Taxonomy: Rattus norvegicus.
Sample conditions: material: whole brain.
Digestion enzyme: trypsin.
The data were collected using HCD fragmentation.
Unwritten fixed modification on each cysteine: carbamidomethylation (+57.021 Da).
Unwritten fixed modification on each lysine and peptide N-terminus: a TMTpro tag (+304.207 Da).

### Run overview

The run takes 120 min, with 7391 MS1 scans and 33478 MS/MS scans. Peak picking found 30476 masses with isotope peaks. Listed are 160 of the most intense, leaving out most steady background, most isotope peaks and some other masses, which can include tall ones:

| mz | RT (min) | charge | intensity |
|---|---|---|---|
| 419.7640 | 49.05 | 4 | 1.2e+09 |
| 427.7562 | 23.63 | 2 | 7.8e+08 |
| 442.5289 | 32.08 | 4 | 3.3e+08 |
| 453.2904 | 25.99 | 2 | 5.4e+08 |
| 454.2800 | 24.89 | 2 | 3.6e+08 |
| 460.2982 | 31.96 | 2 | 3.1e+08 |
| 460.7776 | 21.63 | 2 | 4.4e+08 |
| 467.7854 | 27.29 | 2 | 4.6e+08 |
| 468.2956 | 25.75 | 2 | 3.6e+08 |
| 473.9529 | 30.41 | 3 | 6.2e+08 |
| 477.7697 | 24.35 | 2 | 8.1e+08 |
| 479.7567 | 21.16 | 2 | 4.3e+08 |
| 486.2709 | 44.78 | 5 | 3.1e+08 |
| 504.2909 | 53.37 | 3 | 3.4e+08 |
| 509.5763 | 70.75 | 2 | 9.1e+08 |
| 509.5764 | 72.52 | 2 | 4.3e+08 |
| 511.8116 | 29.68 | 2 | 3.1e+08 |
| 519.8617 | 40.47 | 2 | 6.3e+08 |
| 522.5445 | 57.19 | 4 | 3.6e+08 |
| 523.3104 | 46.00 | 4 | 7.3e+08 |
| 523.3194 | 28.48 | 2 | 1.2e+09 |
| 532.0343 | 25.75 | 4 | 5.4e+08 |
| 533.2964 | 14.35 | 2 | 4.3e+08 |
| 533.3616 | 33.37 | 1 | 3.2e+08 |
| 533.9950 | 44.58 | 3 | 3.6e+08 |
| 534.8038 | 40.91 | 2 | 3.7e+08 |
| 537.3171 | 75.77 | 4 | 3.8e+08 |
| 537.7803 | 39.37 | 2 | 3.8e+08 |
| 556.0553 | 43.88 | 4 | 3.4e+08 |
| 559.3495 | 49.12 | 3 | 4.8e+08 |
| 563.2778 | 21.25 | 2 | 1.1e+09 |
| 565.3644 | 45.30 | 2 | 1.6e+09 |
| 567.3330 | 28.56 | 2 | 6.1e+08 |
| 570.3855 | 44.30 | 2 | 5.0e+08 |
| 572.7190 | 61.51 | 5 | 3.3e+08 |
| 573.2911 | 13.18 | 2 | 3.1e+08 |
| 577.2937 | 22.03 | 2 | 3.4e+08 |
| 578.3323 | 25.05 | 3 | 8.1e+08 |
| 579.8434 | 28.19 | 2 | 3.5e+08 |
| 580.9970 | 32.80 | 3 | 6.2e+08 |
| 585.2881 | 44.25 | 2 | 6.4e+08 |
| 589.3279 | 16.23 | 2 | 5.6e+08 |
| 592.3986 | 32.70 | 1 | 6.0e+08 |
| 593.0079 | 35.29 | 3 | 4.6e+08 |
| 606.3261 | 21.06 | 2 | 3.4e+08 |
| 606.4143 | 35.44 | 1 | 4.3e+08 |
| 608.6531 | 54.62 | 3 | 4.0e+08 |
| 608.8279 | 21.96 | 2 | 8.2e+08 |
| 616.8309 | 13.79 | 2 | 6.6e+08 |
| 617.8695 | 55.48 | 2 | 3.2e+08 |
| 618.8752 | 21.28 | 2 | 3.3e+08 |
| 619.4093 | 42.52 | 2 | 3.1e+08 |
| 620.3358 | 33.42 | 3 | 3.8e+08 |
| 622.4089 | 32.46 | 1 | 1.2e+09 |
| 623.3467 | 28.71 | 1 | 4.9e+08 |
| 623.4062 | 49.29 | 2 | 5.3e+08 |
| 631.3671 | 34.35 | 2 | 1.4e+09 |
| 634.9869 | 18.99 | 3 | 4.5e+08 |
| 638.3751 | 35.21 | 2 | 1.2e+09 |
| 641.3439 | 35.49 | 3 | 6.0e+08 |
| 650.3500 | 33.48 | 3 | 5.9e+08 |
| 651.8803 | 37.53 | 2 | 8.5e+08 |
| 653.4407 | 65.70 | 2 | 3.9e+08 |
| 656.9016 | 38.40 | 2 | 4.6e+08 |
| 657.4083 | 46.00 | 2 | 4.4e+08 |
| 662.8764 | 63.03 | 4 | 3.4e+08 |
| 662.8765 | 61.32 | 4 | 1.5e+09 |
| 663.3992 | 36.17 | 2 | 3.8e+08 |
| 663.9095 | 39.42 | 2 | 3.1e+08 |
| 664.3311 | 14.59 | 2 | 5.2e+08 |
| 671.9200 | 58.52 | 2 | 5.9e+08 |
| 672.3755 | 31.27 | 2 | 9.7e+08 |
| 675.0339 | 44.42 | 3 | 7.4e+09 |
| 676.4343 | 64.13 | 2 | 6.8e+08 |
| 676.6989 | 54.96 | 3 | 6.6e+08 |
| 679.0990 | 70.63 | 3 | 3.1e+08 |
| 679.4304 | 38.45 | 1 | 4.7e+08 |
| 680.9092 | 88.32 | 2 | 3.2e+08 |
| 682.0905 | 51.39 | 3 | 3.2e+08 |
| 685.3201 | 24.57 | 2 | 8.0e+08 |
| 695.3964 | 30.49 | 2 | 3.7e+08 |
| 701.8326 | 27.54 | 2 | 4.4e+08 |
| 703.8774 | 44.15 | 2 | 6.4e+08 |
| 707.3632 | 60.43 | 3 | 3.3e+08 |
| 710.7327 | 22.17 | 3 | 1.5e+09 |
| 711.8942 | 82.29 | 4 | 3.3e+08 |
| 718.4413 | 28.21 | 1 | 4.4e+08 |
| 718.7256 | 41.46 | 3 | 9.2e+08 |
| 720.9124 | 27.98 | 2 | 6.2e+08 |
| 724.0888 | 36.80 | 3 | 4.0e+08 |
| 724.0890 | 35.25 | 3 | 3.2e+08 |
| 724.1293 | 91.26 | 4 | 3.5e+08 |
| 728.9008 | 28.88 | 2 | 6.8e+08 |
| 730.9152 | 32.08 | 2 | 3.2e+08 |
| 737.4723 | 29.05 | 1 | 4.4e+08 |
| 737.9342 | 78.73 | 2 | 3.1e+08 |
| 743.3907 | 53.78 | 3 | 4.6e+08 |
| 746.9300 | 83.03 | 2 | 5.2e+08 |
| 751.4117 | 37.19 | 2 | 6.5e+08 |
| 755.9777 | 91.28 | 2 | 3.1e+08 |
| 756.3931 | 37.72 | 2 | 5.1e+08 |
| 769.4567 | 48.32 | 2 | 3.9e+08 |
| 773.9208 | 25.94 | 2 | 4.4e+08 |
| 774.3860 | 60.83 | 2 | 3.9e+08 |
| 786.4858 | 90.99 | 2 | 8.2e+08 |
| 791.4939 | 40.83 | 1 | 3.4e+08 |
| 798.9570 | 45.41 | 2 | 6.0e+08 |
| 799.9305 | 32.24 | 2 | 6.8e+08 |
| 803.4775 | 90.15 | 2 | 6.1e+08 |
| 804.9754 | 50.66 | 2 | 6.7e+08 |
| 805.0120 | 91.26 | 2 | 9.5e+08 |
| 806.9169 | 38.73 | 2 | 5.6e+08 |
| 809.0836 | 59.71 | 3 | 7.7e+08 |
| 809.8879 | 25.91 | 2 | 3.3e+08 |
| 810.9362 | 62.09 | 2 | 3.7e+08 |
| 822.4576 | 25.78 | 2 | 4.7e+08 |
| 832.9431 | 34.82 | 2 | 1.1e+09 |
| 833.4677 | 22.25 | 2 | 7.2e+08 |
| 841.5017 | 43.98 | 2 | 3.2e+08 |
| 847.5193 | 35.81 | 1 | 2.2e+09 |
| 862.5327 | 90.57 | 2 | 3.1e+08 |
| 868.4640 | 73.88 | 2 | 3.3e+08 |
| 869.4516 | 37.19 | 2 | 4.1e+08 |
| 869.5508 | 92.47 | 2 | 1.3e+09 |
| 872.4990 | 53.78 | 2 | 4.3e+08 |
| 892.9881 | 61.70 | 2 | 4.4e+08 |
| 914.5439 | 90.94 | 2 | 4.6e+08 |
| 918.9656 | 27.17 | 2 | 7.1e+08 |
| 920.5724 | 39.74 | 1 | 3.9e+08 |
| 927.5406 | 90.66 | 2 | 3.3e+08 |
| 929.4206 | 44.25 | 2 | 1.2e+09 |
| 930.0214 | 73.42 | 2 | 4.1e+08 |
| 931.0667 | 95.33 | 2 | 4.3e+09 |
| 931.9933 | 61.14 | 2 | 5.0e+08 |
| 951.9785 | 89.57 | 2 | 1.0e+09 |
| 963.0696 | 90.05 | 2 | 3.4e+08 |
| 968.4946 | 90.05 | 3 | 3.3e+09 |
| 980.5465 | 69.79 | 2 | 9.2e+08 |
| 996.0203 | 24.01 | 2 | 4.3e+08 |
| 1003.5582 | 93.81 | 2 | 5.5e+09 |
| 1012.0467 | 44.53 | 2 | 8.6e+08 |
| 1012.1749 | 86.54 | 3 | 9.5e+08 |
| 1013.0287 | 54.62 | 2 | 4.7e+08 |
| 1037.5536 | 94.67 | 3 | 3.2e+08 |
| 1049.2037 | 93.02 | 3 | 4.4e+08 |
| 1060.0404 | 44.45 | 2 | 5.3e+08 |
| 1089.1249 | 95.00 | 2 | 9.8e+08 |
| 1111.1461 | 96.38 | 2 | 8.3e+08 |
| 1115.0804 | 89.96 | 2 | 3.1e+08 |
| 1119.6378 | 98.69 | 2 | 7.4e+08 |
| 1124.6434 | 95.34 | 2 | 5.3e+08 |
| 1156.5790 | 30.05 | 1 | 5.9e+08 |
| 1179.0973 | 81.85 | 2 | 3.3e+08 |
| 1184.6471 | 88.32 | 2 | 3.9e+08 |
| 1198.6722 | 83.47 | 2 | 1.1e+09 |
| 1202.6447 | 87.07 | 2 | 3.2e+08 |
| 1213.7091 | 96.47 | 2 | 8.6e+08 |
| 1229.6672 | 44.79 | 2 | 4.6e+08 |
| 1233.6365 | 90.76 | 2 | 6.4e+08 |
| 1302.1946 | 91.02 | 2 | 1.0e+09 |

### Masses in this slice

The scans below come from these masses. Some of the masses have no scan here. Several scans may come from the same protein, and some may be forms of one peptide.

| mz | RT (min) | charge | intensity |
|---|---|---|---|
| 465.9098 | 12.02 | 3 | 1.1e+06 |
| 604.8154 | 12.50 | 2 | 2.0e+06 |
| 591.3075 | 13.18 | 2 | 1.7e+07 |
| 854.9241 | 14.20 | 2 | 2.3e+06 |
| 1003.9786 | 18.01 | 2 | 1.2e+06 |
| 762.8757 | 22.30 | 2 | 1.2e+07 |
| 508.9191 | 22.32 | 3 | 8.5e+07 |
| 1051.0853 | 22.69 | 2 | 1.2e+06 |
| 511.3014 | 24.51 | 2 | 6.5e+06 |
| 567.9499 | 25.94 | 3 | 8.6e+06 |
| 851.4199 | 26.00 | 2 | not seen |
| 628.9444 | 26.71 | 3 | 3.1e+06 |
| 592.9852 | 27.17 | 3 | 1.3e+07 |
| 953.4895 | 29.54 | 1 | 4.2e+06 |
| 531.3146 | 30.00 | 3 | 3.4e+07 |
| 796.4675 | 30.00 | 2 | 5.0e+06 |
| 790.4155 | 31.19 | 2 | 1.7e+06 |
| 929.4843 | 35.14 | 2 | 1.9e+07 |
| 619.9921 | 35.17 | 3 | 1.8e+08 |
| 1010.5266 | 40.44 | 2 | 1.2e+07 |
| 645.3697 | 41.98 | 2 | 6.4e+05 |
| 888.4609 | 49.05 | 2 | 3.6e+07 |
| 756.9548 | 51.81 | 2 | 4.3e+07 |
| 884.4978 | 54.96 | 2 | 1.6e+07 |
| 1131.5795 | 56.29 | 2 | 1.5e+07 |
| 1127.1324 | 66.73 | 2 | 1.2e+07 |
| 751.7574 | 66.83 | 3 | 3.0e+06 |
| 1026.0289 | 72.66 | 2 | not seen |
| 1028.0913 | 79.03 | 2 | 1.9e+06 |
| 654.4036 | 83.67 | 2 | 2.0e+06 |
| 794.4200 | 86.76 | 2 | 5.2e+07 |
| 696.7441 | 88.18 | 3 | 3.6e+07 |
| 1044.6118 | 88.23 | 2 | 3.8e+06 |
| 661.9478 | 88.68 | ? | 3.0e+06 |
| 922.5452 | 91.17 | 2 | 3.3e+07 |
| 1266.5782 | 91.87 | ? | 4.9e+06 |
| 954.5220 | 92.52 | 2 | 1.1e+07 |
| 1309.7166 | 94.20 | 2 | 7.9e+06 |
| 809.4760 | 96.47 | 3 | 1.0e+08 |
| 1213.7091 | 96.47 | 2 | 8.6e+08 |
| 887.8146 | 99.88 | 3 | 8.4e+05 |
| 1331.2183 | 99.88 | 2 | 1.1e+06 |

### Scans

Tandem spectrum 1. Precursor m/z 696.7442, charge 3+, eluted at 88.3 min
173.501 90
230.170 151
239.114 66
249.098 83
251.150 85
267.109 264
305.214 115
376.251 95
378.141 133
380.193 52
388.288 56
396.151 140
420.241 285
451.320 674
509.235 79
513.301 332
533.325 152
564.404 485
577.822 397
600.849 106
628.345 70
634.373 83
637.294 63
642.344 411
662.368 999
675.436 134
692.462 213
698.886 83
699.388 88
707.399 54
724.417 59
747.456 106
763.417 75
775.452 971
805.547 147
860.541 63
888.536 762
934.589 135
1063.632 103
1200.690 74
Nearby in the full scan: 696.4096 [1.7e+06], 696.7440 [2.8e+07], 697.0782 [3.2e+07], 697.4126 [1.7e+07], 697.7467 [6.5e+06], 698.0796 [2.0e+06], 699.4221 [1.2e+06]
Labelled peaks: 451.32 y1; 564.40 y2; 692.46 y3; 805.55 y4; 934.59 y5; 1063.63 y6; 1200.69 y7; 600.85 y7^2; 420.24 b1; 533.33 b2; 662.37 b3; 775.45 b4; 888.54 b5; 513.30 b6^2; 577.82 b7^2; 642.34 b8^2; 698.89 b9^2; 675.44 y3-NH3; 634.37 a3; 747.46 a4; 860.54 a5; 239.11 internal HE-CO; 249.10 internal HE-H2O; 251.15 internal IH; 267.11 internal HE; 378.14 internal HEE-H2O; 380.19 internal IHE; 396.15 internal HEE; 509.24 internal IHEE; 305.21 whole tag; 699.39 b9^2+i
Putative peptide: DIEIIHEELQLK
ID confidence: secure

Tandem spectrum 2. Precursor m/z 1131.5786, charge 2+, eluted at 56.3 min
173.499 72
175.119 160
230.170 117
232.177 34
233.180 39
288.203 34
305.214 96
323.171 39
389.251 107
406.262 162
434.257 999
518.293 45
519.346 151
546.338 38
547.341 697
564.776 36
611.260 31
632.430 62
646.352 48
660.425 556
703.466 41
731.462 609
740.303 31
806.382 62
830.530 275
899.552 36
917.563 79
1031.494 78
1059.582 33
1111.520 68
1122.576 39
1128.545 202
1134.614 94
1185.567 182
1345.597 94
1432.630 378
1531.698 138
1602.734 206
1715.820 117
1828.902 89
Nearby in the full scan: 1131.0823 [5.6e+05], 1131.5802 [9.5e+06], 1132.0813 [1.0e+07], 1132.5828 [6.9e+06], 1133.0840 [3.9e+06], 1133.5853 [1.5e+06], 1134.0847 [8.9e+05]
Labelled peaks: 175.12 y1; 288.20 y2; 389.25 y3; 518.29 y4; 646.35 y5; 806.38 y6; 1031.49 y8; 1128.55 y9; 564.78 y9^2; 1185.57 y10; 1345.60 y11; 1432.63 y12; 1531.70 y13; 1602.73 y14; 1715.82 y15; 1828.90 y16; 434.26 b1; 547.34 b2; 660.43 b3; 731.46 b4; 830.53 b5; 917.56 b6; 1134.61 b8; 1111.52 y9-NH3; 899.55 b6-H2O; 1059.58 b7-H2O; 406.26 a1; 519.35 a2; 632.43 a3; 703.47 a4; 1122.58 precursor-H2O^2; 323.17 internal PPQ; 611.26 internal PPQCQ; 740.30 internal PPQCQE; 305.21 whole tag
Putative peptide: EIIAVSCGPPQCQETIR
ID confidence: secure

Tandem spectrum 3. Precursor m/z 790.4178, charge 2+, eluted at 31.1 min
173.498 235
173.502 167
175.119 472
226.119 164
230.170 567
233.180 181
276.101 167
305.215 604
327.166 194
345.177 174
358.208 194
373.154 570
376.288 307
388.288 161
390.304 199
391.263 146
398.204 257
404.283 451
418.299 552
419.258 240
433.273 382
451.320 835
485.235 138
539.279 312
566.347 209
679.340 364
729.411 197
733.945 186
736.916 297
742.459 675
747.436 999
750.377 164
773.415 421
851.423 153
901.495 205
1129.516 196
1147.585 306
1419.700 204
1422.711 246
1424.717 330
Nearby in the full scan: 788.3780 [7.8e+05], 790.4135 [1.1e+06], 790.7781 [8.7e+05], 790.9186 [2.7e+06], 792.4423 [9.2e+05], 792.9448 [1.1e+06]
Labelled peaks: 451.32 y1; 566.35 y2; 729.41 y3; 901.50 y5; 404.28 b1; 679.34 b3; 750.38 b4; 851.42 b5; 1129.52 b7; 376.29 a1; 305.22 whole tag
Putative peptide: VCDATYDK
ID confidence: secure

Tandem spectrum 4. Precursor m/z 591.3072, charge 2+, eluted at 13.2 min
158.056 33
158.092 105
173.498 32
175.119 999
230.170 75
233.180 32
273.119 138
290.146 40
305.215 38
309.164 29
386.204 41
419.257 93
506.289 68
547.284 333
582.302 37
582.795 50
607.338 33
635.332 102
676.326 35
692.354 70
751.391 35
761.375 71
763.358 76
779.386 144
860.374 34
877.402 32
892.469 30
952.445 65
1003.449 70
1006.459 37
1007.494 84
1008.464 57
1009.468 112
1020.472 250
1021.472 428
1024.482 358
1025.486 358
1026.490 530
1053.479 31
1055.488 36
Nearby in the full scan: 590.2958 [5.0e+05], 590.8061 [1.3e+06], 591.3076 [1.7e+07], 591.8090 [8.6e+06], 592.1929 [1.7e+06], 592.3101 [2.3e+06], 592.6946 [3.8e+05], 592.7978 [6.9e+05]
Labelled peaks: 175.12 y1; 290.15 y2; 547.28 y5; 676.33 y6; 763.36 y7; 419.26 b1; 506.29 b2; 635.33 b3; 692.35 b4; 779.39 b5; 892.47 b6; 1007.49 b7; 158.09 y1-NH3; 273.12 y2-NH3; 386.20 y3-NH3; 761.38 b5-H2O; 607.34 a3; 751.39 a5; 582.30 precursor-H2O^2; 582.80 precursor-NH3^2; 305.22 whole tag
Putative peptide: NSEGSLDR
ID confidence: secure

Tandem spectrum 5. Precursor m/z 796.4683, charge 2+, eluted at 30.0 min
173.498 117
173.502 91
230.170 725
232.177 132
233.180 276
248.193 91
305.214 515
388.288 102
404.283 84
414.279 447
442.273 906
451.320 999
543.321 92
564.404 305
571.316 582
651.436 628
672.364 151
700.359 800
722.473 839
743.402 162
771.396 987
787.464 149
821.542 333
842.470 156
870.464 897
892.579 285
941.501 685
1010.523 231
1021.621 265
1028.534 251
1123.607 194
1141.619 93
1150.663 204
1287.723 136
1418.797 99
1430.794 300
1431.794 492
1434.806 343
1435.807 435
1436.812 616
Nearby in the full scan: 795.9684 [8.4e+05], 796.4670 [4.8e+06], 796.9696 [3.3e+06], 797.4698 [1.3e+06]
Labelled peaks: 451.32 y1; 564.40 y2; 651.44 y3; 722.47 y4; 821.54 y5; 892.58 y6; 1021.62 y7; 1150.66 y8; 442.27 b1; 571.32 b2; 700.36 b3; 771.40 b4; 870.46 b5; 941.50 b6; 1028.53 b7; 1141.62 b8; 1010.52 b7-H2O; 1123.61 b8-H2O; 414.28 a1; 543.32 a2; 672.36 a3; 743.40 a4; 842.47 a5; 787.46 precursor-H2O^2; 305.21 whole tag
Putative peptide: HEEAVASLK
ID confidence: secure

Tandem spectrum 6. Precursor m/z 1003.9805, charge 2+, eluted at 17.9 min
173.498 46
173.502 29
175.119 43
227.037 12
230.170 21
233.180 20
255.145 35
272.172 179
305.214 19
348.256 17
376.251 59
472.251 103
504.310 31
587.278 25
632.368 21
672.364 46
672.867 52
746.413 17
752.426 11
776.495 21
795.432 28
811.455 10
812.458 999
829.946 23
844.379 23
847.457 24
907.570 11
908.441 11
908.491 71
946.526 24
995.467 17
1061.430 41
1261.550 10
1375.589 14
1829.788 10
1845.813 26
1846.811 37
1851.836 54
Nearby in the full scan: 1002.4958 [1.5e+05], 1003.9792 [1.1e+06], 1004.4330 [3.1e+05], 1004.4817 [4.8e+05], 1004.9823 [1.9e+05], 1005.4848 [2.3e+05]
Labelled peaks: 175.12 y1; 272.17 y2; 472.25 y4; 587.28 y5; 844.38 y8; 1061.43 y10; 1261.55 y12; 1375.59 y13; 376.25 b1; 504.31 b2; 632.37 b3; 746.41 b4; 847.46 b5; 946.53 b6; 255.15 y2-NH3; 348.26 a1; 995.47 precursor-NH3^2; 305.21 whole tag
Putative peptide: AQQNTVGCGAEDAEPR
ID confidence: secure

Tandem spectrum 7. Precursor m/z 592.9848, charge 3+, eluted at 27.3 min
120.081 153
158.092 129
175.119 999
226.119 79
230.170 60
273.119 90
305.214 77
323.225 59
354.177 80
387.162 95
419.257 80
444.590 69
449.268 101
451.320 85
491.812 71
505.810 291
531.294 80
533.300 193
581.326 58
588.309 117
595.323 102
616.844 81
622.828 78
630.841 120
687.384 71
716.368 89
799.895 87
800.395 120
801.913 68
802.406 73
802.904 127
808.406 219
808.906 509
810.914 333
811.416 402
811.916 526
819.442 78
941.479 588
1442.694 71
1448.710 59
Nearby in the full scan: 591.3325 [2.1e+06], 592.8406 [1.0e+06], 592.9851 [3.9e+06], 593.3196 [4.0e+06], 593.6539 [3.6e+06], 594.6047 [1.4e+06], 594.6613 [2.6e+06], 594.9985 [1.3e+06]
Labelled peaks: 175.12 y1; 588.31 y5; 716.37 y6; 941.48 y8; 622.83 y10^2; 419.26 b1; 533.30 b2; 531.29 b6^2; 595.32 b7^2; 630.84 b8^2; 687.38 b9^2; 801.91 b11^2; 158.09 y1-NH3; 273.12 y2-NH3; 387.16 y3-NH3; 819.44 b4-NH3; 226.12 internal PQ; 354.18 internal PQQ; 120.08 imm. F; 305.21 whole tag
Putative peptide: NNFRPQQALNDR
ID confidence: secure

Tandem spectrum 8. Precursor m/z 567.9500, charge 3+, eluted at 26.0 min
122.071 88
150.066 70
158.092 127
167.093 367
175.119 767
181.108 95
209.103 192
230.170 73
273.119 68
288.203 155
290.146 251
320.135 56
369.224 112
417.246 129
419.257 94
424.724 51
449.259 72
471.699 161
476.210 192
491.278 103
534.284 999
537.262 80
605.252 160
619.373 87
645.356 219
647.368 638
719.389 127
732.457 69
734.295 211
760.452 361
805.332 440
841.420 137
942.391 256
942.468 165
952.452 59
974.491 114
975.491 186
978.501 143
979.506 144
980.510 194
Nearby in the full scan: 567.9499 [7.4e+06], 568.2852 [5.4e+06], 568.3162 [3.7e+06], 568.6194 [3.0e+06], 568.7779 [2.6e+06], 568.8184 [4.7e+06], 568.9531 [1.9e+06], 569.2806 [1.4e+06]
Labelled peaks: 175.12 y1; 290.15 y2; 476.21 y4; 605.25 y5; 734.30 y6; 805.33 y7; 942.39 y8; 471.70 y8^2; 419.26 b1; 534.28 b2; 647.37 b3; 760.45 b4; 449.26 b5^2; 158.09 y1-NH3; 273.12 y2-NH3; 619.37 a3; 732.46 a4; 181.11 internal HA-CO; 209.10 internal HA
Putative peptide: NDLIHAEEGEDR
ID confidence: secure

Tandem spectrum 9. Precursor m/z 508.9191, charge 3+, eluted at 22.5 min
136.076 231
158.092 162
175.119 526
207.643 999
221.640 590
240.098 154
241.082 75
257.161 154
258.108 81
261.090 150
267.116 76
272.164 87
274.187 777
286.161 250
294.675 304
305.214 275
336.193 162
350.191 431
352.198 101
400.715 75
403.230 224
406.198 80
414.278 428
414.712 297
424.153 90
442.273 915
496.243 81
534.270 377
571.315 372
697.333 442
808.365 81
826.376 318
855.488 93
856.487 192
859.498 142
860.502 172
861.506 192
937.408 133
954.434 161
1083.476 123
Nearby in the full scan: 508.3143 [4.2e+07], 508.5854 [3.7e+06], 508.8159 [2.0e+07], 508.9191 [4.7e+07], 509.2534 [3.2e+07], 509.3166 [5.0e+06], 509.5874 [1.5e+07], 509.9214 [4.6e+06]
Labelled peaks: 175.12 y1; 274.19 y2; 403.23 y3; 534.27 y4; 697.33 y5; 826.38 y6; 954.43 y7; 1083.48 y8; 442.27 b1; 221.64 b1^2; 571.32 b2; 286.16 b2^2; 350.19 b3^2; 414.71 b4^2; 496.24 b5^2; 158.09 y1-NH3; 257.16 y2-NH3; 808.37 y6-H2O; 937.41 y7-NH3; 406.20 b4-NH3^2; 414.28 a1; 240.10 internal EQ-H2O; 258.11 internal EQ; 261.09 internal ME; 424.15 internal EYM; 136.08 imm. Y; 305.21 whole tag
Putative peptide: HEQEYMEVR
ID confidence: secure

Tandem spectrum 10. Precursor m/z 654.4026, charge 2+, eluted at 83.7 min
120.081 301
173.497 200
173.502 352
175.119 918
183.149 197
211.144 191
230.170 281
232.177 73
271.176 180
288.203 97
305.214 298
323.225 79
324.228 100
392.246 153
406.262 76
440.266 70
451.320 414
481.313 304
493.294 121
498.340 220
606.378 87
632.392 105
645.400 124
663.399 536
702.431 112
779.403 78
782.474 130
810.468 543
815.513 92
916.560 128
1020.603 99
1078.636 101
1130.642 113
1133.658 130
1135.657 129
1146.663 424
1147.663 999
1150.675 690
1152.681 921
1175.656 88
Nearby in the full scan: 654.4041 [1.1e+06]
Labelled peaks: 175.12 y1; 288.20 y2; 498.34 y4; 702.43 y6; 815.51 y7; 916.56 y8; 392.25 b1; 493.29 b2; 606.38 b3; 663.40 b4; 810.47 b5; 1020.60 b7; 271.18 y2-NH3; 481.31 y4-NH3; 782.47 a5; 324.23 internal PLI; 120.08 imm. F; 305.21 whole tag
Putative peptide: STLGFPLIR
ID confidence: secure

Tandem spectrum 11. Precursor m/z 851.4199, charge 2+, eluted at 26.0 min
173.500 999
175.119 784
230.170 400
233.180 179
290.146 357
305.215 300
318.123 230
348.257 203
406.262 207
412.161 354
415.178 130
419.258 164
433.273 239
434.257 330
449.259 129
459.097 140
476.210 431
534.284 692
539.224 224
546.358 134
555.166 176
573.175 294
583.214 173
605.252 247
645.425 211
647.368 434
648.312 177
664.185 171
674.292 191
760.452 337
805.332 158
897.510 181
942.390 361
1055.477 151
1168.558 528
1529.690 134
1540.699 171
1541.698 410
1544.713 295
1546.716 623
The same neutral mass as scan 8, in a different charge state and at about the same time. Shared peaks include scan 8's b3, b4, y1, y2, y4, y5, y7 and y8.
Labelled peaks: 175.12 y1; 290.15 y2; 476.21 y4; 605.25 y5; 805.33 y7; 942.39 y8; 1055.48 y9; 1168.56 y10; 419.26 b1; 534.28 b2; 647.37 b3; 760.45 b4; 897.51 b5; 305.22 whole tag
Putative peptide: NDLIHAEEGEDR
ID confidence: secure

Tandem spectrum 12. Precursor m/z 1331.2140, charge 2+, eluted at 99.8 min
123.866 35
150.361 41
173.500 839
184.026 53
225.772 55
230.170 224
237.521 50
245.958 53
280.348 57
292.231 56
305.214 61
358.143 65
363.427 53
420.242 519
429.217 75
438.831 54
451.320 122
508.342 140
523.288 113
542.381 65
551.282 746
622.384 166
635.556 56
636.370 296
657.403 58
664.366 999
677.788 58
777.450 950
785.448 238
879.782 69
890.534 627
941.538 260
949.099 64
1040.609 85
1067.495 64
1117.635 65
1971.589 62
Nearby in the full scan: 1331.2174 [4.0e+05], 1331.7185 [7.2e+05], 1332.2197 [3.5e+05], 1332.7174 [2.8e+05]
Labelled peaks: 451.32 y1; 508.34 y2; 622.38 y3; 785.45 y4; 941.54 y6; 1040.61 y7; 420.24 b1; 551.28 b2; 664.37 b3; 777.45 b4; 890.53 b5; 523.29 a2; 636.37 a3; 358.14 internal PEM; 305.21 whole tag
Putative peptide: DMIILPEMVGSMVGVYNGK
ID confidence: secure

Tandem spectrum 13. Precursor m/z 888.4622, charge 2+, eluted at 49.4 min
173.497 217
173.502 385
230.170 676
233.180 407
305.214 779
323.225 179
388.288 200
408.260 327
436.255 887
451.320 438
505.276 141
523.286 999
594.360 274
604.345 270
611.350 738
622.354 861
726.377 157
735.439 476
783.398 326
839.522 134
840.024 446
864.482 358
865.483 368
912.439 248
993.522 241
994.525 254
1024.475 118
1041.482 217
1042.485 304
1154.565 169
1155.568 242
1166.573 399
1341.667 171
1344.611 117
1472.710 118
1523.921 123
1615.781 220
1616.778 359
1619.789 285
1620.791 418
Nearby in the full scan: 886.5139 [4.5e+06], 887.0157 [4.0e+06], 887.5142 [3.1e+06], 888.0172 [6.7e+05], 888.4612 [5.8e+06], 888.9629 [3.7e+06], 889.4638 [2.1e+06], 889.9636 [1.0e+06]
Labelled peaks: 451.32 y1; 611.35 y2; 726.38 y3; 783.40 y4; 912.44 y5; 1041.48 y6; 1154.57 y7; 436.26 b1; 523.29 b2; 622.35 b3; 735.44 b4; 864.48 b5; 993.52 b6; 505.28 b2-H2O; 604.35 b3-H2O; 408.26 a1; 594.36 a3; 305.21 whole tag; 865.48 b5+i; 994.53 b6+i; 1155.57 y7+i
Putative peptide: MSVIEEGDCK
ID confidence: secure

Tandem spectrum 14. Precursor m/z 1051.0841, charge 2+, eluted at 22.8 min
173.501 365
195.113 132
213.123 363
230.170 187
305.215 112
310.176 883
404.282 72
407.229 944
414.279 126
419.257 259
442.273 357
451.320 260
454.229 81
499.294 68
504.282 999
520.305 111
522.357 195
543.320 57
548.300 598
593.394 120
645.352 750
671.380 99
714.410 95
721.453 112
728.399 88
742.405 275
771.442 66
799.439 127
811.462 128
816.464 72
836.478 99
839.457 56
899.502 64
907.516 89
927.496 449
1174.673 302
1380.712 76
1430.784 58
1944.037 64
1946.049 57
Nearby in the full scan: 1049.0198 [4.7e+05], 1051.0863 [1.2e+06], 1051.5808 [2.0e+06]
Labelled peaks: 451.32 y1; 522.36 y2; 593.39 y3; 721.45 y4; 836.48 y5; 907.52 y6; 1174.67 y9; 1430.78 y12; 442.27 b1; 543.32 b2; 671.38 b3; 728.40 b4; 799.44 b5; 927.50 b6; 1380.71 b11; 414.28 a1; 771.44 a5; 899.50 a6; 454.23 internal PGLAD; 305.22 whole tag
Putative peptide: HTQGAQPGLADQAAK
ID confidence: secure

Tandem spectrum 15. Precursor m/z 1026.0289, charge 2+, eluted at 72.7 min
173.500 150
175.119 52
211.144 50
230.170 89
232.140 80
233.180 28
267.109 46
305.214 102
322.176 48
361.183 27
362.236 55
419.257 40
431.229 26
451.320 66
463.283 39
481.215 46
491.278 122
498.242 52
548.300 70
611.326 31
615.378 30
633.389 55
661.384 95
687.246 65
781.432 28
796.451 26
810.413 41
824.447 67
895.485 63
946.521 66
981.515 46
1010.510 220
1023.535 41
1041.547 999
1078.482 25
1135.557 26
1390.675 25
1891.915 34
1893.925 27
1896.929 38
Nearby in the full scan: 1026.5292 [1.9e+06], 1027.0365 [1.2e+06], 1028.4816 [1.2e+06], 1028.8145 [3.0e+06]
Labelled peaks: 175.12 y1; 232.14 y2; 361.18 y3; 498.24 y4; 611.33 y5; 781.43 y7; 1041.55 y9; 1390.68 y12; 362.24 b1; 491.28 b2; 548.30 b3; 661.38 b4; 824.45 b5; 895.49 b6; 1010.51 b7; 481.22 y4-NH3; 1023.54 y9-H2O; 463.28 a2; 633.39 a4; 796.45 a5; 267.11 internal HE; 431.23 internal PYGL; 305.21 whole tag
Putative peptide: GEGLYADPYGLLHEGR
ID confidence: secure

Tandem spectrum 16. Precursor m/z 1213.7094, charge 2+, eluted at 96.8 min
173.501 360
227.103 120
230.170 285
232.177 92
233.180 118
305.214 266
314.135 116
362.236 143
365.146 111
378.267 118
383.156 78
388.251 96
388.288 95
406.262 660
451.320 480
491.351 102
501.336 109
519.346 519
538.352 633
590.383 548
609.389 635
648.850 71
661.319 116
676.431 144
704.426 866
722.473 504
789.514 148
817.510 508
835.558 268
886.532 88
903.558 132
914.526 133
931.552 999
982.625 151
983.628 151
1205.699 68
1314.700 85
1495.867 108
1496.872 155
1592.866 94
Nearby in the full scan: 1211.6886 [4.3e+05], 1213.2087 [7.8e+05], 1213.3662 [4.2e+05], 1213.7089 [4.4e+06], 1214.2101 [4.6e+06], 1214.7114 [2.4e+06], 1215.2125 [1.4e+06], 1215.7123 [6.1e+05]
Labelled peaks: 451.32 y1; 538.35 y2; 609.39 y3; 722.47 y4; 835.56 y5; 982.63 y6; 1495.87 y11; 406.26 b1; 519.35 b2; 590.38 b3; 704.43 b4; 817.51 b5; 931.55 b6; 501.34 b2-H2O; 914.53 b6-NH3; 378.27 a1; 491.35 a2; 676.43 a4; 789.51 a5; 903.56 a6; 227.10 internal PE; 314.14 internal PES; 661.32 internal PESSLF; 305.21 whole tag; 983.63 y6+i; 1496.87 y11+i
Putative peptide: TLANLNPESSLFIIASK
ID confidence: secure

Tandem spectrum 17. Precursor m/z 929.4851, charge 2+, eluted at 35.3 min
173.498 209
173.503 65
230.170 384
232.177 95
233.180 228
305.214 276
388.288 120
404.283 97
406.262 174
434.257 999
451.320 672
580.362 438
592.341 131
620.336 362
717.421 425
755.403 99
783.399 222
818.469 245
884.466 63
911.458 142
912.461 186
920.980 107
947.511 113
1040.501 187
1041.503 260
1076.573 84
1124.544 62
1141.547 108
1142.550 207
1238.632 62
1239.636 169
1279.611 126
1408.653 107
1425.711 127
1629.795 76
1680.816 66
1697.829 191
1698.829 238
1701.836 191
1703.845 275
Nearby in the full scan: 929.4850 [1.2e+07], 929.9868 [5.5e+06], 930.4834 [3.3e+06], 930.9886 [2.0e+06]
Labelled peaks: 451.32 y1; 580.36 y2; 717.42 y3; 818.47 y4; 947.51 y5; 1238.63 y7; 434.26 b1; 620.34 b2; 783.40 b3; 911.46 b4; 1040.50 b5; 1141.55 b6; 406.26 a1; 592.34 a2; 755.40 a3; 305.21 whole tag
Putative peptide: EWYQETHEK
ID confidence: secure

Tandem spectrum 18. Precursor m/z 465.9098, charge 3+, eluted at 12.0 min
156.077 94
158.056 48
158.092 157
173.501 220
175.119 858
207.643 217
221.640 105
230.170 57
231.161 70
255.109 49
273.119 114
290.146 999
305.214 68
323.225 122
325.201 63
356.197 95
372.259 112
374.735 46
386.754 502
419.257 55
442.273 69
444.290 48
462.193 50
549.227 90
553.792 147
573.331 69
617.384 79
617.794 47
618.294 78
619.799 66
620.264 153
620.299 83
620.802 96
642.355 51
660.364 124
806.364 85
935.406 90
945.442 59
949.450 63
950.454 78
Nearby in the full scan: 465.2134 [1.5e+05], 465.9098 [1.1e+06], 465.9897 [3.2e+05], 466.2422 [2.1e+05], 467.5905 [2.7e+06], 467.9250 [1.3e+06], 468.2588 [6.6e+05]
Labelled peaks: 175.12 y1; 290.15 y2; 462.19 y4; 549.23 y5; 620.26 y6; 806.36 y8; 935.41 y9; 231.16 b1^2; 553.79 b8^2; 158.09 y1-NH3; 273.12 y2-NH3; 573.33 b2-NH3; 660.36 b3-NH3; 305.21 whole tag
Putative peptide: RESVASGDDR
ID confidence: secure

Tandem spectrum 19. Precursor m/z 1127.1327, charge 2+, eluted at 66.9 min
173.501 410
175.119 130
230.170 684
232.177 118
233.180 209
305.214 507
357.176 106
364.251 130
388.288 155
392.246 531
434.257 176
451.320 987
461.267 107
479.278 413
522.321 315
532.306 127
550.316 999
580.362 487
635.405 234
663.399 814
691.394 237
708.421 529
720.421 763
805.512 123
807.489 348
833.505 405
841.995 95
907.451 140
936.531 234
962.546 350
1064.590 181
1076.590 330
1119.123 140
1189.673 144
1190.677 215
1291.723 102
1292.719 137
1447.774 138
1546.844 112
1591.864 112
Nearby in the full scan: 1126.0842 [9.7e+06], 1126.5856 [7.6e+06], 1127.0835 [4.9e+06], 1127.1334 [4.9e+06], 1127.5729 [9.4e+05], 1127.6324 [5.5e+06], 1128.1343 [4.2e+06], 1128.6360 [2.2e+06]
Labelled peaks: 451.32 y1; 580.36 y2; 708.42 y3; 807.49 y4; 936.53 y5; 1064.59 y6; 1291.72 y8; 392.25 b1; 479.28 b2; 550.32 b3; 663.40 b4; 720.42 b5; 833.51 b6; 962.55 b7; 1076.59 b8; 1189.67 b9; 691.39 y3-NH3; 461.27 b2-H2O; 532.31 b3-H2O; 364.25 a1; 522.32 a3; 635.41 a4; 805.51 a6; 357.18 internal IEN; 305.21 whole tag; 1292.72 y8+i
Putative peptide: SSAIGIENIQEVQEK
ID confidence: secure

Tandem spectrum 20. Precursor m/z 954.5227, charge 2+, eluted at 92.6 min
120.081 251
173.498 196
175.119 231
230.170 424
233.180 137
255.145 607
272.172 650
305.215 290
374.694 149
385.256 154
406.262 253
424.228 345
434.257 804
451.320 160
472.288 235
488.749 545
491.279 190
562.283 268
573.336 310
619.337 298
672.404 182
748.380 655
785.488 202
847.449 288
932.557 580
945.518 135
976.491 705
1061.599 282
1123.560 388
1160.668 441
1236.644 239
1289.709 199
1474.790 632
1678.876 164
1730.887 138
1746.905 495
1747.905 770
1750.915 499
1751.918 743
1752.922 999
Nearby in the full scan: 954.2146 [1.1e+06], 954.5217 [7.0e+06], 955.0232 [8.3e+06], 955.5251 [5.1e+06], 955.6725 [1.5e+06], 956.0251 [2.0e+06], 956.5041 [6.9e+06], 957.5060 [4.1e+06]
Labelled peaks: 175.12 y1; 272.17 y2; 385.26 y3; 472.29 y4; 573.34 y5; 672.40 y6; 785.49 y7; 932.56 y8; 1061.60 y9; 1160.67 y10; 1289.71 y11; 1474.79 y13; 434.26 b1; 491.28 b2; 619.34 b3; 748.38 b4; 847.45 b5; 976.49 b6; 1123.56 b7; 1236.64 b8; 255.15 y2-NH3; 406.26 a1; 945.52 precursor-H2O^2; 120.08 imm. F; 305.22 whole tag
Putative peptide: EGQEVEFLVTSLPR
ID confidence: secure

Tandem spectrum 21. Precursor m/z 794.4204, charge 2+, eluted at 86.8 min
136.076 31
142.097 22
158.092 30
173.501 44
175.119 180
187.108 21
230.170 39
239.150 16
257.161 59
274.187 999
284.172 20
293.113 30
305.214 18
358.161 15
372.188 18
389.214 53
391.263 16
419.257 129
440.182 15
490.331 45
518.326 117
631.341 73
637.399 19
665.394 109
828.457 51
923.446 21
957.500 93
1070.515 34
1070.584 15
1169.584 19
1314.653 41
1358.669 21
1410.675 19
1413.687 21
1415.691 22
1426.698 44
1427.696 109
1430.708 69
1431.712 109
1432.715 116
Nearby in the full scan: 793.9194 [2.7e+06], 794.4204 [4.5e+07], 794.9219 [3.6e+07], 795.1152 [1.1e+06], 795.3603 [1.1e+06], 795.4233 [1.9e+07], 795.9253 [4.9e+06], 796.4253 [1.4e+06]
Labelled peaks: 175.12 y1; 274.19 y2; 389.21 y3; 631.34 y5; 923.45 y7; 1070.52 y8; 1169.58 y9; 419.26 b1; 518.33 b2; 665.39 b3; 828.46 b4; 957.50 b5; 1070.58 b6; 1314.65 b8; 158.09 y1-NH3; 257.16 y2-NH3; 372.19 y3-NH3; 391.26 a1; 490.33 a2; 637.40 a3; 293.11 internal YE; 358.16 internal LED; 440.18 internal FYE; 136.08 imm. Y; 305.21 whole tag
Putative peptide: NVFYELEDVR
ID confidence: secure

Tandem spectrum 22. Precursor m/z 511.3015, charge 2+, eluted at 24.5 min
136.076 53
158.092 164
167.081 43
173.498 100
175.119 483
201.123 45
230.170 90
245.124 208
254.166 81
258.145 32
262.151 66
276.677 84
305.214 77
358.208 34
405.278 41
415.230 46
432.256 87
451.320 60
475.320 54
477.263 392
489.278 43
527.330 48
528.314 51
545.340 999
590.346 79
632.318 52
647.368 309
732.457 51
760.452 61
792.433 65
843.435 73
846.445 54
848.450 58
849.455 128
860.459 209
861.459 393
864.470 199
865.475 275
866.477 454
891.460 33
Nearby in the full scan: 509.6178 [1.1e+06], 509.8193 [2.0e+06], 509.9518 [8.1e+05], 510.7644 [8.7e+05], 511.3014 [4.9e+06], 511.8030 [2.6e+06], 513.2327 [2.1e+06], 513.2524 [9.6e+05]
Labelled peaks: 175.12 y1; 262.15 y2; 432.26 y4; 545.34 y5; 477.26 b2; 590.35 b3; 647.37 b4; 760.45 b5; 158.09 y1-NH3; 245.12 y2-NH3; 358.21 y3-NH3; 415.23 y4-NH3; 527.33 y5-H2O; 528.31 y5-NH3; 732.46 a5; 201.12 internal LS; 258.15 internal GLS; 305.21 whole tag
Putative peptide: GDLGLSR
ID confidence: uncertain
Other candidates: GDIGLSR (uncertain)
Mass alone cannot separate the I and L versions.

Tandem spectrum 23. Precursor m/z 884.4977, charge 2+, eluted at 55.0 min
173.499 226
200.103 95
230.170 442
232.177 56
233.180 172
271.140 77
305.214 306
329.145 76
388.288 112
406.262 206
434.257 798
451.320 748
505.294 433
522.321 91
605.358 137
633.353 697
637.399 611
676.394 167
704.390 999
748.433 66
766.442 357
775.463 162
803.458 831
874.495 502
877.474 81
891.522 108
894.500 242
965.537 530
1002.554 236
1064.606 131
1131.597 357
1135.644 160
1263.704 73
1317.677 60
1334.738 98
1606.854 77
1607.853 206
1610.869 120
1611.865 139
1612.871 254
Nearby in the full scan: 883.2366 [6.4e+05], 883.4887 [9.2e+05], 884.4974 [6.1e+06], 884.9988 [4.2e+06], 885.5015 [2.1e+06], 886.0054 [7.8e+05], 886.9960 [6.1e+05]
Labelled peaks: 451.32 y1; 637.40 y2; 766.44 y3; 894.50 y4; 965.54 y5; 1064.61 y6; 1135.64 y7; 1263.70 y8; 1334.74 y9; 434.26 b1; 505.29 b2; 633.35 b3; 704.39 b4; 803.46 b5; 874.50 b6; 1002.55 b7; 1131.60 b8; 1317.68 b9; 748.43 y3-H2O; 877.47 y4-NH3; 406.26 a1; 605.36 a3; 676.39 a4; 775.46 a5; 200.10 internal AQ; 271.14 internal AQA; 329.15 internal AQE; 305.21 whole tag
Putative peptide: EAQAVAQEWK
ID confidence: secure

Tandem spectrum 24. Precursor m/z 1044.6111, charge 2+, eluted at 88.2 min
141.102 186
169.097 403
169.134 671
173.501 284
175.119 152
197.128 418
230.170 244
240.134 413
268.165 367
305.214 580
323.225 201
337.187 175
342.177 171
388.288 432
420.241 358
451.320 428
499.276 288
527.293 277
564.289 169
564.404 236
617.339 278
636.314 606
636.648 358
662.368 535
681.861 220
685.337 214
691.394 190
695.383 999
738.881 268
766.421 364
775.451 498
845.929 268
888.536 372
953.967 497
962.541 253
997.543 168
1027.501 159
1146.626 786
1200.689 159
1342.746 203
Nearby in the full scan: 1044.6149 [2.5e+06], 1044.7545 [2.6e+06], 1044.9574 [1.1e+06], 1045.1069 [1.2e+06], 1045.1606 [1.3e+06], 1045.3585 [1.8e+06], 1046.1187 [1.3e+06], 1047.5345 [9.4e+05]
Same neutral mass as scan 1, at another charge and at about the same time. Shared peaks include that scan's b1, b3, b4, b5, y1, y2 and y7.
Labelled peaks: 451.32 y1; 564.40 y2; 1200.69 y7; 420.24 b1; 662.37 b3; 775.45 b4; 888.54 b5; 305.21 whole tag
Putative peptide: DIEIIHEELQLK
ID confidence: secure

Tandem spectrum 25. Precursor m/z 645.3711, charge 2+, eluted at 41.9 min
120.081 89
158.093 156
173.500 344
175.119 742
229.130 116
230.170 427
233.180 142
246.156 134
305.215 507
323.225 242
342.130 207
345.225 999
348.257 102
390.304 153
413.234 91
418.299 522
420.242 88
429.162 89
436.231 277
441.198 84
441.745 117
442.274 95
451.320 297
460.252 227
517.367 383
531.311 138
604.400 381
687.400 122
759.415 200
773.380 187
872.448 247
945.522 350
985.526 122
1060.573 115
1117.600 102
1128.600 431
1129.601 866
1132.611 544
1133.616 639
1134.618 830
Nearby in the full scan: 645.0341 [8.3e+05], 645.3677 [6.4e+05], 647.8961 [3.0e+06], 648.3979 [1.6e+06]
Labelled peaks: 175.12 y1; 246.16 y2; 345.23 y3; 460.25 y4; 773.38 y7; 872.45 y8; 418.30 b1; 517.37 b2; 604.40 b3; 945.52 b6; 158.09 y1-NH3; 229.13 y2-NH3; 390.30 a1; 342.13 internal PED; 429.16 internal SPED; 441.20 internal PEDV; 305.22 whole tag
Putative peptide: LVSPEDVAR
ID confidence: secure

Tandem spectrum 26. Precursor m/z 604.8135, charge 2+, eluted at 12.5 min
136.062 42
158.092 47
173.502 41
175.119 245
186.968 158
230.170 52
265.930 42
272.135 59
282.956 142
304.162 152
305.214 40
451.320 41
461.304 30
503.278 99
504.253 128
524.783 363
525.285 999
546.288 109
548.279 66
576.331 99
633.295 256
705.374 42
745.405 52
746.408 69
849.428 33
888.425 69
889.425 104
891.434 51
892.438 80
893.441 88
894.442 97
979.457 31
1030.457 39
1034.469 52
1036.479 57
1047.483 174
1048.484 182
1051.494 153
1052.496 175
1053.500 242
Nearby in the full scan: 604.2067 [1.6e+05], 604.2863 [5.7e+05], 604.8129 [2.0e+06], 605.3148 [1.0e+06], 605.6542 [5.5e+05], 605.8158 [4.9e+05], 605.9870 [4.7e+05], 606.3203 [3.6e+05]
Labelled peaks: 175.12 y1; 504.25 y5; 633.30 y6; 461.30 b2; 576.33 b3; 705.37 b4; 849.43 b6; 158.09 y1-NH3; 272.14 y2-NH3; 305.21 whole tag
Putative peptide: GVDESGANR
ID confidence: secure

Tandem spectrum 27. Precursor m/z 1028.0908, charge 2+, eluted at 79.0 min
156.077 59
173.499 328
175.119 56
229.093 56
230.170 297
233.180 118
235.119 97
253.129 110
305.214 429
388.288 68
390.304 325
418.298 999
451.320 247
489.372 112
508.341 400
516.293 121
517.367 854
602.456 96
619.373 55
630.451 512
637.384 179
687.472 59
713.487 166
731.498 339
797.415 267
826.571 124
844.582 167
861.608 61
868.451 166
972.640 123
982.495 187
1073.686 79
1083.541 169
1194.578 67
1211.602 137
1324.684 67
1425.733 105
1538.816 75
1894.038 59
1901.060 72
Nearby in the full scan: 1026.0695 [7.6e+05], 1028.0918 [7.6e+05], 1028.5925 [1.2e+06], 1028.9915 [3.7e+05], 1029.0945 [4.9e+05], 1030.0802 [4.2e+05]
Labelled peaks: 451.32 y1; 508.34 y2; 637.38 y3; 797.42 y4; 868.45 y5; 982.50 y6; 1083.54 y7; 1211.60 y8; 1324.68 y9; 1425.73 y10; 1538.82 y11; 418.30 b1; 517.37 b2; 630.45 b3; 731.50 b4; 844.58 b5; 972.64 b6; 1073.69 b7; 619.37 y3-H2O; 1194.58 y8-NH3; 713.49 b4-H2O; 826.57 b5-H2O; 390.30 a1; 489.37 a2; 602.46 a3; 305.21 whole tag
Putative peptide: LVLTLQTNACEGK
ID confidence: secure

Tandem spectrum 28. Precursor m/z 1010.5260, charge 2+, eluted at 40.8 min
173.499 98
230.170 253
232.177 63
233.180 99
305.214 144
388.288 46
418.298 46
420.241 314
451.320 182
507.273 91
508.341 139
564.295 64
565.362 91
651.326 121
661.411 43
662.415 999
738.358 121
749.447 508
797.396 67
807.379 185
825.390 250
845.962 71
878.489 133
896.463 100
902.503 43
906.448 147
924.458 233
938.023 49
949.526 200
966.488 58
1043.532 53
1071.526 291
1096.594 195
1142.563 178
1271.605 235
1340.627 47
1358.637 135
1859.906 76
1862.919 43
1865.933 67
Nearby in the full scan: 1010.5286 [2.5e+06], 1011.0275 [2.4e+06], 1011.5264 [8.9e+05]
Labelled peaks: 451.32 y1; 508.34 y2; 565.36 y3; 662.42 y4; 749.45 y5; 878.49 y6; 949.53 y7; 1096.59 y8; 420.24 b1; 507.27 b2; 564.30 b3; 651.33 b4; 738.36 b5; 825.39 b6; 924.46 b7; 1071.53 b8; 1142.56 b9; 1271.61 b10; 1358.64 b11; 807.38 b6-H2O; 906.45 b7-H2O; 1340.63 b11-H2O; 797.40 a6; 896.46 a7; 1043.53 a8; 305.21 whole tag
Putative peptide: DSGSSSVFAESPGGK
ID confidence: secure

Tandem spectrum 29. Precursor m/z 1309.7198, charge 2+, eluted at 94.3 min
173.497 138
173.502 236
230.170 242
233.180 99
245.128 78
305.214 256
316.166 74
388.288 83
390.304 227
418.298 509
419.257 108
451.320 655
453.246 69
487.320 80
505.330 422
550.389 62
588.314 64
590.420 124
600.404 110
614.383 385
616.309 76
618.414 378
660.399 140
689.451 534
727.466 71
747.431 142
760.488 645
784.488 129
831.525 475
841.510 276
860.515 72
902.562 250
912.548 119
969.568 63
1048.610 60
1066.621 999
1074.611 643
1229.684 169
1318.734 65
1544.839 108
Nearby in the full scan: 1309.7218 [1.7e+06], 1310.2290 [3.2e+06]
Labelled peaks: 451.32 y1; 614.38 y2; 727.47 y3; 784.49 y4; 841.51 y5; 912.55 y6; 969.57 y7; 1066.62 y8; 1229.68 y9; 1544.84 y12; 418.30 b1; 505.33 b2; 618.41 b3; 689.45 b4; 760.49 b5; 831.53 b6; 902.56 b7; 1074.61 b9; 1318.73 b11; 487.32 b2-H2O; 600.40 b3-H2O; 390.30 a1; 590.42 a3; 245.13 internal PF; 316.17 internal PFA; 453.25 internal PGAGGL; 305.21 whole tag
Putative peptide: LSLAAAAGDPFAYPGAGGLYK
ID confidence: probable

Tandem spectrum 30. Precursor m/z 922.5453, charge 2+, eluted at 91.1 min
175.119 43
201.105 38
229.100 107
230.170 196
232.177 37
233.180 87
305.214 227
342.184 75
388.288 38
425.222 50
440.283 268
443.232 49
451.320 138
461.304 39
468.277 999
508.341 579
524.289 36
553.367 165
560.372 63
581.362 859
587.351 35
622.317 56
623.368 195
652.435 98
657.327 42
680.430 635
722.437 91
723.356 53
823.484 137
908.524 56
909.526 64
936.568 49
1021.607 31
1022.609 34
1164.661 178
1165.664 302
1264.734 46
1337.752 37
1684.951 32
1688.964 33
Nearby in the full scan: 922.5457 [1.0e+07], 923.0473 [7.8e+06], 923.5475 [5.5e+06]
Labelled peaks: 451.32 y1; 508.34 y2; 623.37 y3; 722.44 y4; 823.48 y5; 936.57 y6; 1164.66 y8; 468.28 b1; 581.36 b2; 680.43 b3; 908.52 b5; 1021.61 b6; 440.28 a1; 553.37 a2; 652.44 a3; 201.11 internal PM-CO; 229.10 internal PM; 342.18 internal PMI; 443.23 internal PMIT; 657.33 internal PMITVD; 305.21 whole tag; 909.53 b5+i; 1022.61 b6+i
Putative peptide: YIVPMITVDGK
ID confidence: secure

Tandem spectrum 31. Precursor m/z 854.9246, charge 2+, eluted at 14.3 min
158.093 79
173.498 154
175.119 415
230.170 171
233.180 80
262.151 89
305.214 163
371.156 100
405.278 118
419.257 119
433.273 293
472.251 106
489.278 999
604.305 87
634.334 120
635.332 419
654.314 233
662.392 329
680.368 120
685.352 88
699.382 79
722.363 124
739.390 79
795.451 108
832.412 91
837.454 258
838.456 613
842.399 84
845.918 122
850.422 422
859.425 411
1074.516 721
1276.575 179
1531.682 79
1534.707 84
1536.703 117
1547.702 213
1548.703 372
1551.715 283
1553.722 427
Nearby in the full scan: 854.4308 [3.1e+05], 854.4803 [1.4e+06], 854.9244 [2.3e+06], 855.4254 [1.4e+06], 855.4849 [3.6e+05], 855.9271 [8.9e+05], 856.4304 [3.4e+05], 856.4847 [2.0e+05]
Labelled peaks: 175.12 y1; 262.15 y2; 489.28 y4; 604.31 y5; 859.43 y8; 1074.52 y10; 1276.58 y12; 433.27 b1; 635.33 b3; 722.36 b4; 850.42 b5; 158.09 y1-NH3; 472.25 y4-NH3; 842.40 y8-NH3; 832.41 b5-H2O; 405.28 a1; 845.92 precursor-H2O^2; 371.16 internal PASD; 305.21 whole tag
Putative peptide: QSDSQPASDNLSR
ID confidence: secure

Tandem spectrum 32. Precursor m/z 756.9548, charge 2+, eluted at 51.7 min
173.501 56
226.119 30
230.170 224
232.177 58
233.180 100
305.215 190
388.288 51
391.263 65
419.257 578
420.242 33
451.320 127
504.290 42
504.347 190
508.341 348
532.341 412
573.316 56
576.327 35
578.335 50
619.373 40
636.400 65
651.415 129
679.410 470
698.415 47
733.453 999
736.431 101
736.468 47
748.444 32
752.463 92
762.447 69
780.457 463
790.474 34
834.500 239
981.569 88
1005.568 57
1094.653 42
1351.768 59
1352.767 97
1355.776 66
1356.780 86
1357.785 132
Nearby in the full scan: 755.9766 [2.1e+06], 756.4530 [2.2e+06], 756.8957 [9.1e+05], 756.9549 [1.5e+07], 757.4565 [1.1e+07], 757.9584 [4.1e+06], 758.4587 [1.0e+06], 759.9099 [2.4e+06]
Labelled peaks: 451.32 y1; 508.34 y2; 636.40 y3; 733.45 y4; 834.50 y5; 981.57 y6; 1094.65 y7; 419.26 b1; 532.34 b2; 679.41 b3; 780.46 b4; 1005.57 b6; 619.37 y3-NH3; 762.45 b4-H2O; 391.26 a1; 504.35 a2; 651.42 a3; 752.46 a4; 748.44 precursor-NH3^2; 226.12 internal PQ; 305.22 whole tag
Putative peptide: NLFTPQGK
ID confidence: secure

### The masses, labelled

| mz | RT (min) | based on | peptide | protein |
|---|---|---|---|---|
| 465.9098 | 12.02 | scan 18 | RESVASGDDR | Map1b |
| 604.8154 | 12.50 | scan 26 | GVDESGANR | Hspa14 |
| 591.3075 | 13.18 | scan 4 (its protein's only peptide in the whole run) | NSEGSLDR | Usp11 (rests on one peptide) |
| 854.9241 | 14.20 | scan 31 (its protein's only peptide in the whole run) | QSDSQPASDNLSR | Plekha1 (rests on one peptide) |
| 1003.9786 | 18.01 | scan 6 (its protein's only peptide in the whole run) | AQQNTVGCGAEDAEPR | Fn3k (rests on one peptide) |
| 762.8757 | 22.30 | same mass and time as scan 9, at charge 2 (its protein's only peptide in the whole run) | HEQEYMEVR | Tmed2 (rests on one peptide) |
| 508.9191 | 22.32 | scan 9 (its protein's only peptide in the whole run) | HEQEYMEVR | Tmed2 (rests on one peptide) |
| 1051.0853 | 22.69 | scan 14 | HTQGAQPGLADQAAK | Srcin1 |
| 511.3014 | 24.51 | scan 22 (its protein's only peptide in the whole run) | GDLGLSR (I or L uncertain) | Nsd1 (rests on one peptide) |
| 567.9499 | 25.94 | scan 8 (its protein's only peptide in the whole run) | NDLIHAEEGEDR | Cacna1b (rests on one peptide) |
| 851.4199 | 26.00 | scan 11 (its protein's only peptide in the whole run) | NDLIHAEEGEDR | Cacna1b (rests on one peptide) |
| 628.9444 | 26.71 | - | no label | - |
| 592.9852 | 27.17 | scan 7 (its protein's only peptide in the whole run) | NNFRPQQALNDR | Ptprg (rests on one peptide) |
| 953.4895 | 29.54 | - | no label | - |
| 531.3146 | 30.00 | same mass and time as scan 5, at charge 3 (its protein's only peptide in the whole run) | HEEAVASLK | Dlg3 (rests on one peptide) |
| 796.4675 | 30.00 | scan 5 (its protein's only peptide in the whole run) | HEEAVASLK | Dlg3 (rests on one peptide) |
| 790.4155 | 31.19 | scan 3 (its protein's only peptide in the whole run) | VCDATYDK | Ptp4a2 (rests on one peptide) |
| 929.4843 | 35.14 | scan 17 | EWYQETHEK | Map1b |
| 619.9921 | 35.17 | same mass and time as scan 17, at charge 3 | EWYQETHEK | Map1b |
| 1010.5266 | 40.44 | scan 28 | DSGSSSVFAESPGGK | Srcin1 |
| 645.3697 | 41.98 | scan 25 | LVSPEDVAR | Hspa14 |
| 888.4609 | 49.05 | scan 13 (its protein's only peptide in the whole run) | MSVIEEGDCK | Pygb (rests on one peptide) |
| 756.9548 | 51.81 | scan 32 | NLFTPQGK | Slc25a20 |
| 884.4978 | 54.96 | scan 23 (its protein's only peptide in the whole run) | EAQAVAQEWK | Diras1 (rests on one peptide) |
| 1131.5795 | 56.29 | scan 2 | EIIAVSCGPPQCQETIR | Etfb |
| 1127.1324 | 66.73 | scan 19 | SSAIGIENIQEVQEK | Rap1gap |
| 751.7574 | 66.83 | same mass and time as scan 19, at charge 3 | SSAIGIENIQEVQEK | Rap1gap |
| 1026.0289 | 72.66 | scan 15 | GEGLYADPYGLLHEGR | Srcin1 |
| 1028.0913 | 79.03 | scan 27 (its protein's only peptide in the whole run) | LVLTLQTNACEGK | Pcsk2 (rests on one peptide) |
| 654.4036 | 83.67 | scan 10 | STLGFPLIR | Vps13d |
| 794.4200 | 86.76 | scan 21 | NVFYELEDVR | Srcin1 |
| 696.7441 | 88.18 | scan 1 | DIEIIHEELQLK | Ola1 |
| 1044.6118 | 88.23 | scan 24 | DIEIIHEELQLK | Ola1 |
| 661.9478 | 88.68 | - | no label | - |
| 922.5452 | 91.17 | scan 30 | YIVPMITVDGK | Akr1a1 |
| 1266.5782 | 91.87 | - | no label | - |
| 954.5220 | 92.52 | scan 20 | EGQEVEFLVTSLPR | Lamb2 |
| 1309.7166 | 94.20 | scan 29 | LSLAAAAGDPFAYPGAGGLYK | Srcin1 |
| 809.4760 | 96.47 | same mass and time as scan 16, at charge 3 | TLANLNPESSLFIIASK | Gpi |
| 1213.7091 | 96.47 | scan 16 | TLANLNPESSLFIIASK | Gpi |
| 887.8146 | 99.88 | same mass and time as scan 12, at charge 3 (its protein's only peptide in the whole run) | DMIILPEMVGSMVGVYNGK | Rps15 (rests on one peptide) |
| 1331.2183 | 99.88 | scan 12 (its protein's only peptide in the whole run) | DMIILPEMVGSMVGVYNGK | Rps15 (rests on one peptide) |

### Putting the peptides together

- Scans 14, 15, 21, 28 and 29: 5 peptides of SRC kinase signaling inhibitor 1 (Srcin1, Q9QXY2). These scans cover residues 156-170, 273-282, 427-463 and 546-560 of its 1197 residues.
- Scans 17 and 18: 2 peptides of Microtubule-associated protein 1B (Map1b, P15205). These scans cover residues 983-992 and 2424-2432 of its 2461 residues.
- Scans 25 and 26: 2 peptides of Heat shock 70 kDa protein 14 (Hspa14, Q6AYB4). These scans cover residues 110-118 and 403-411 of its 509 residues.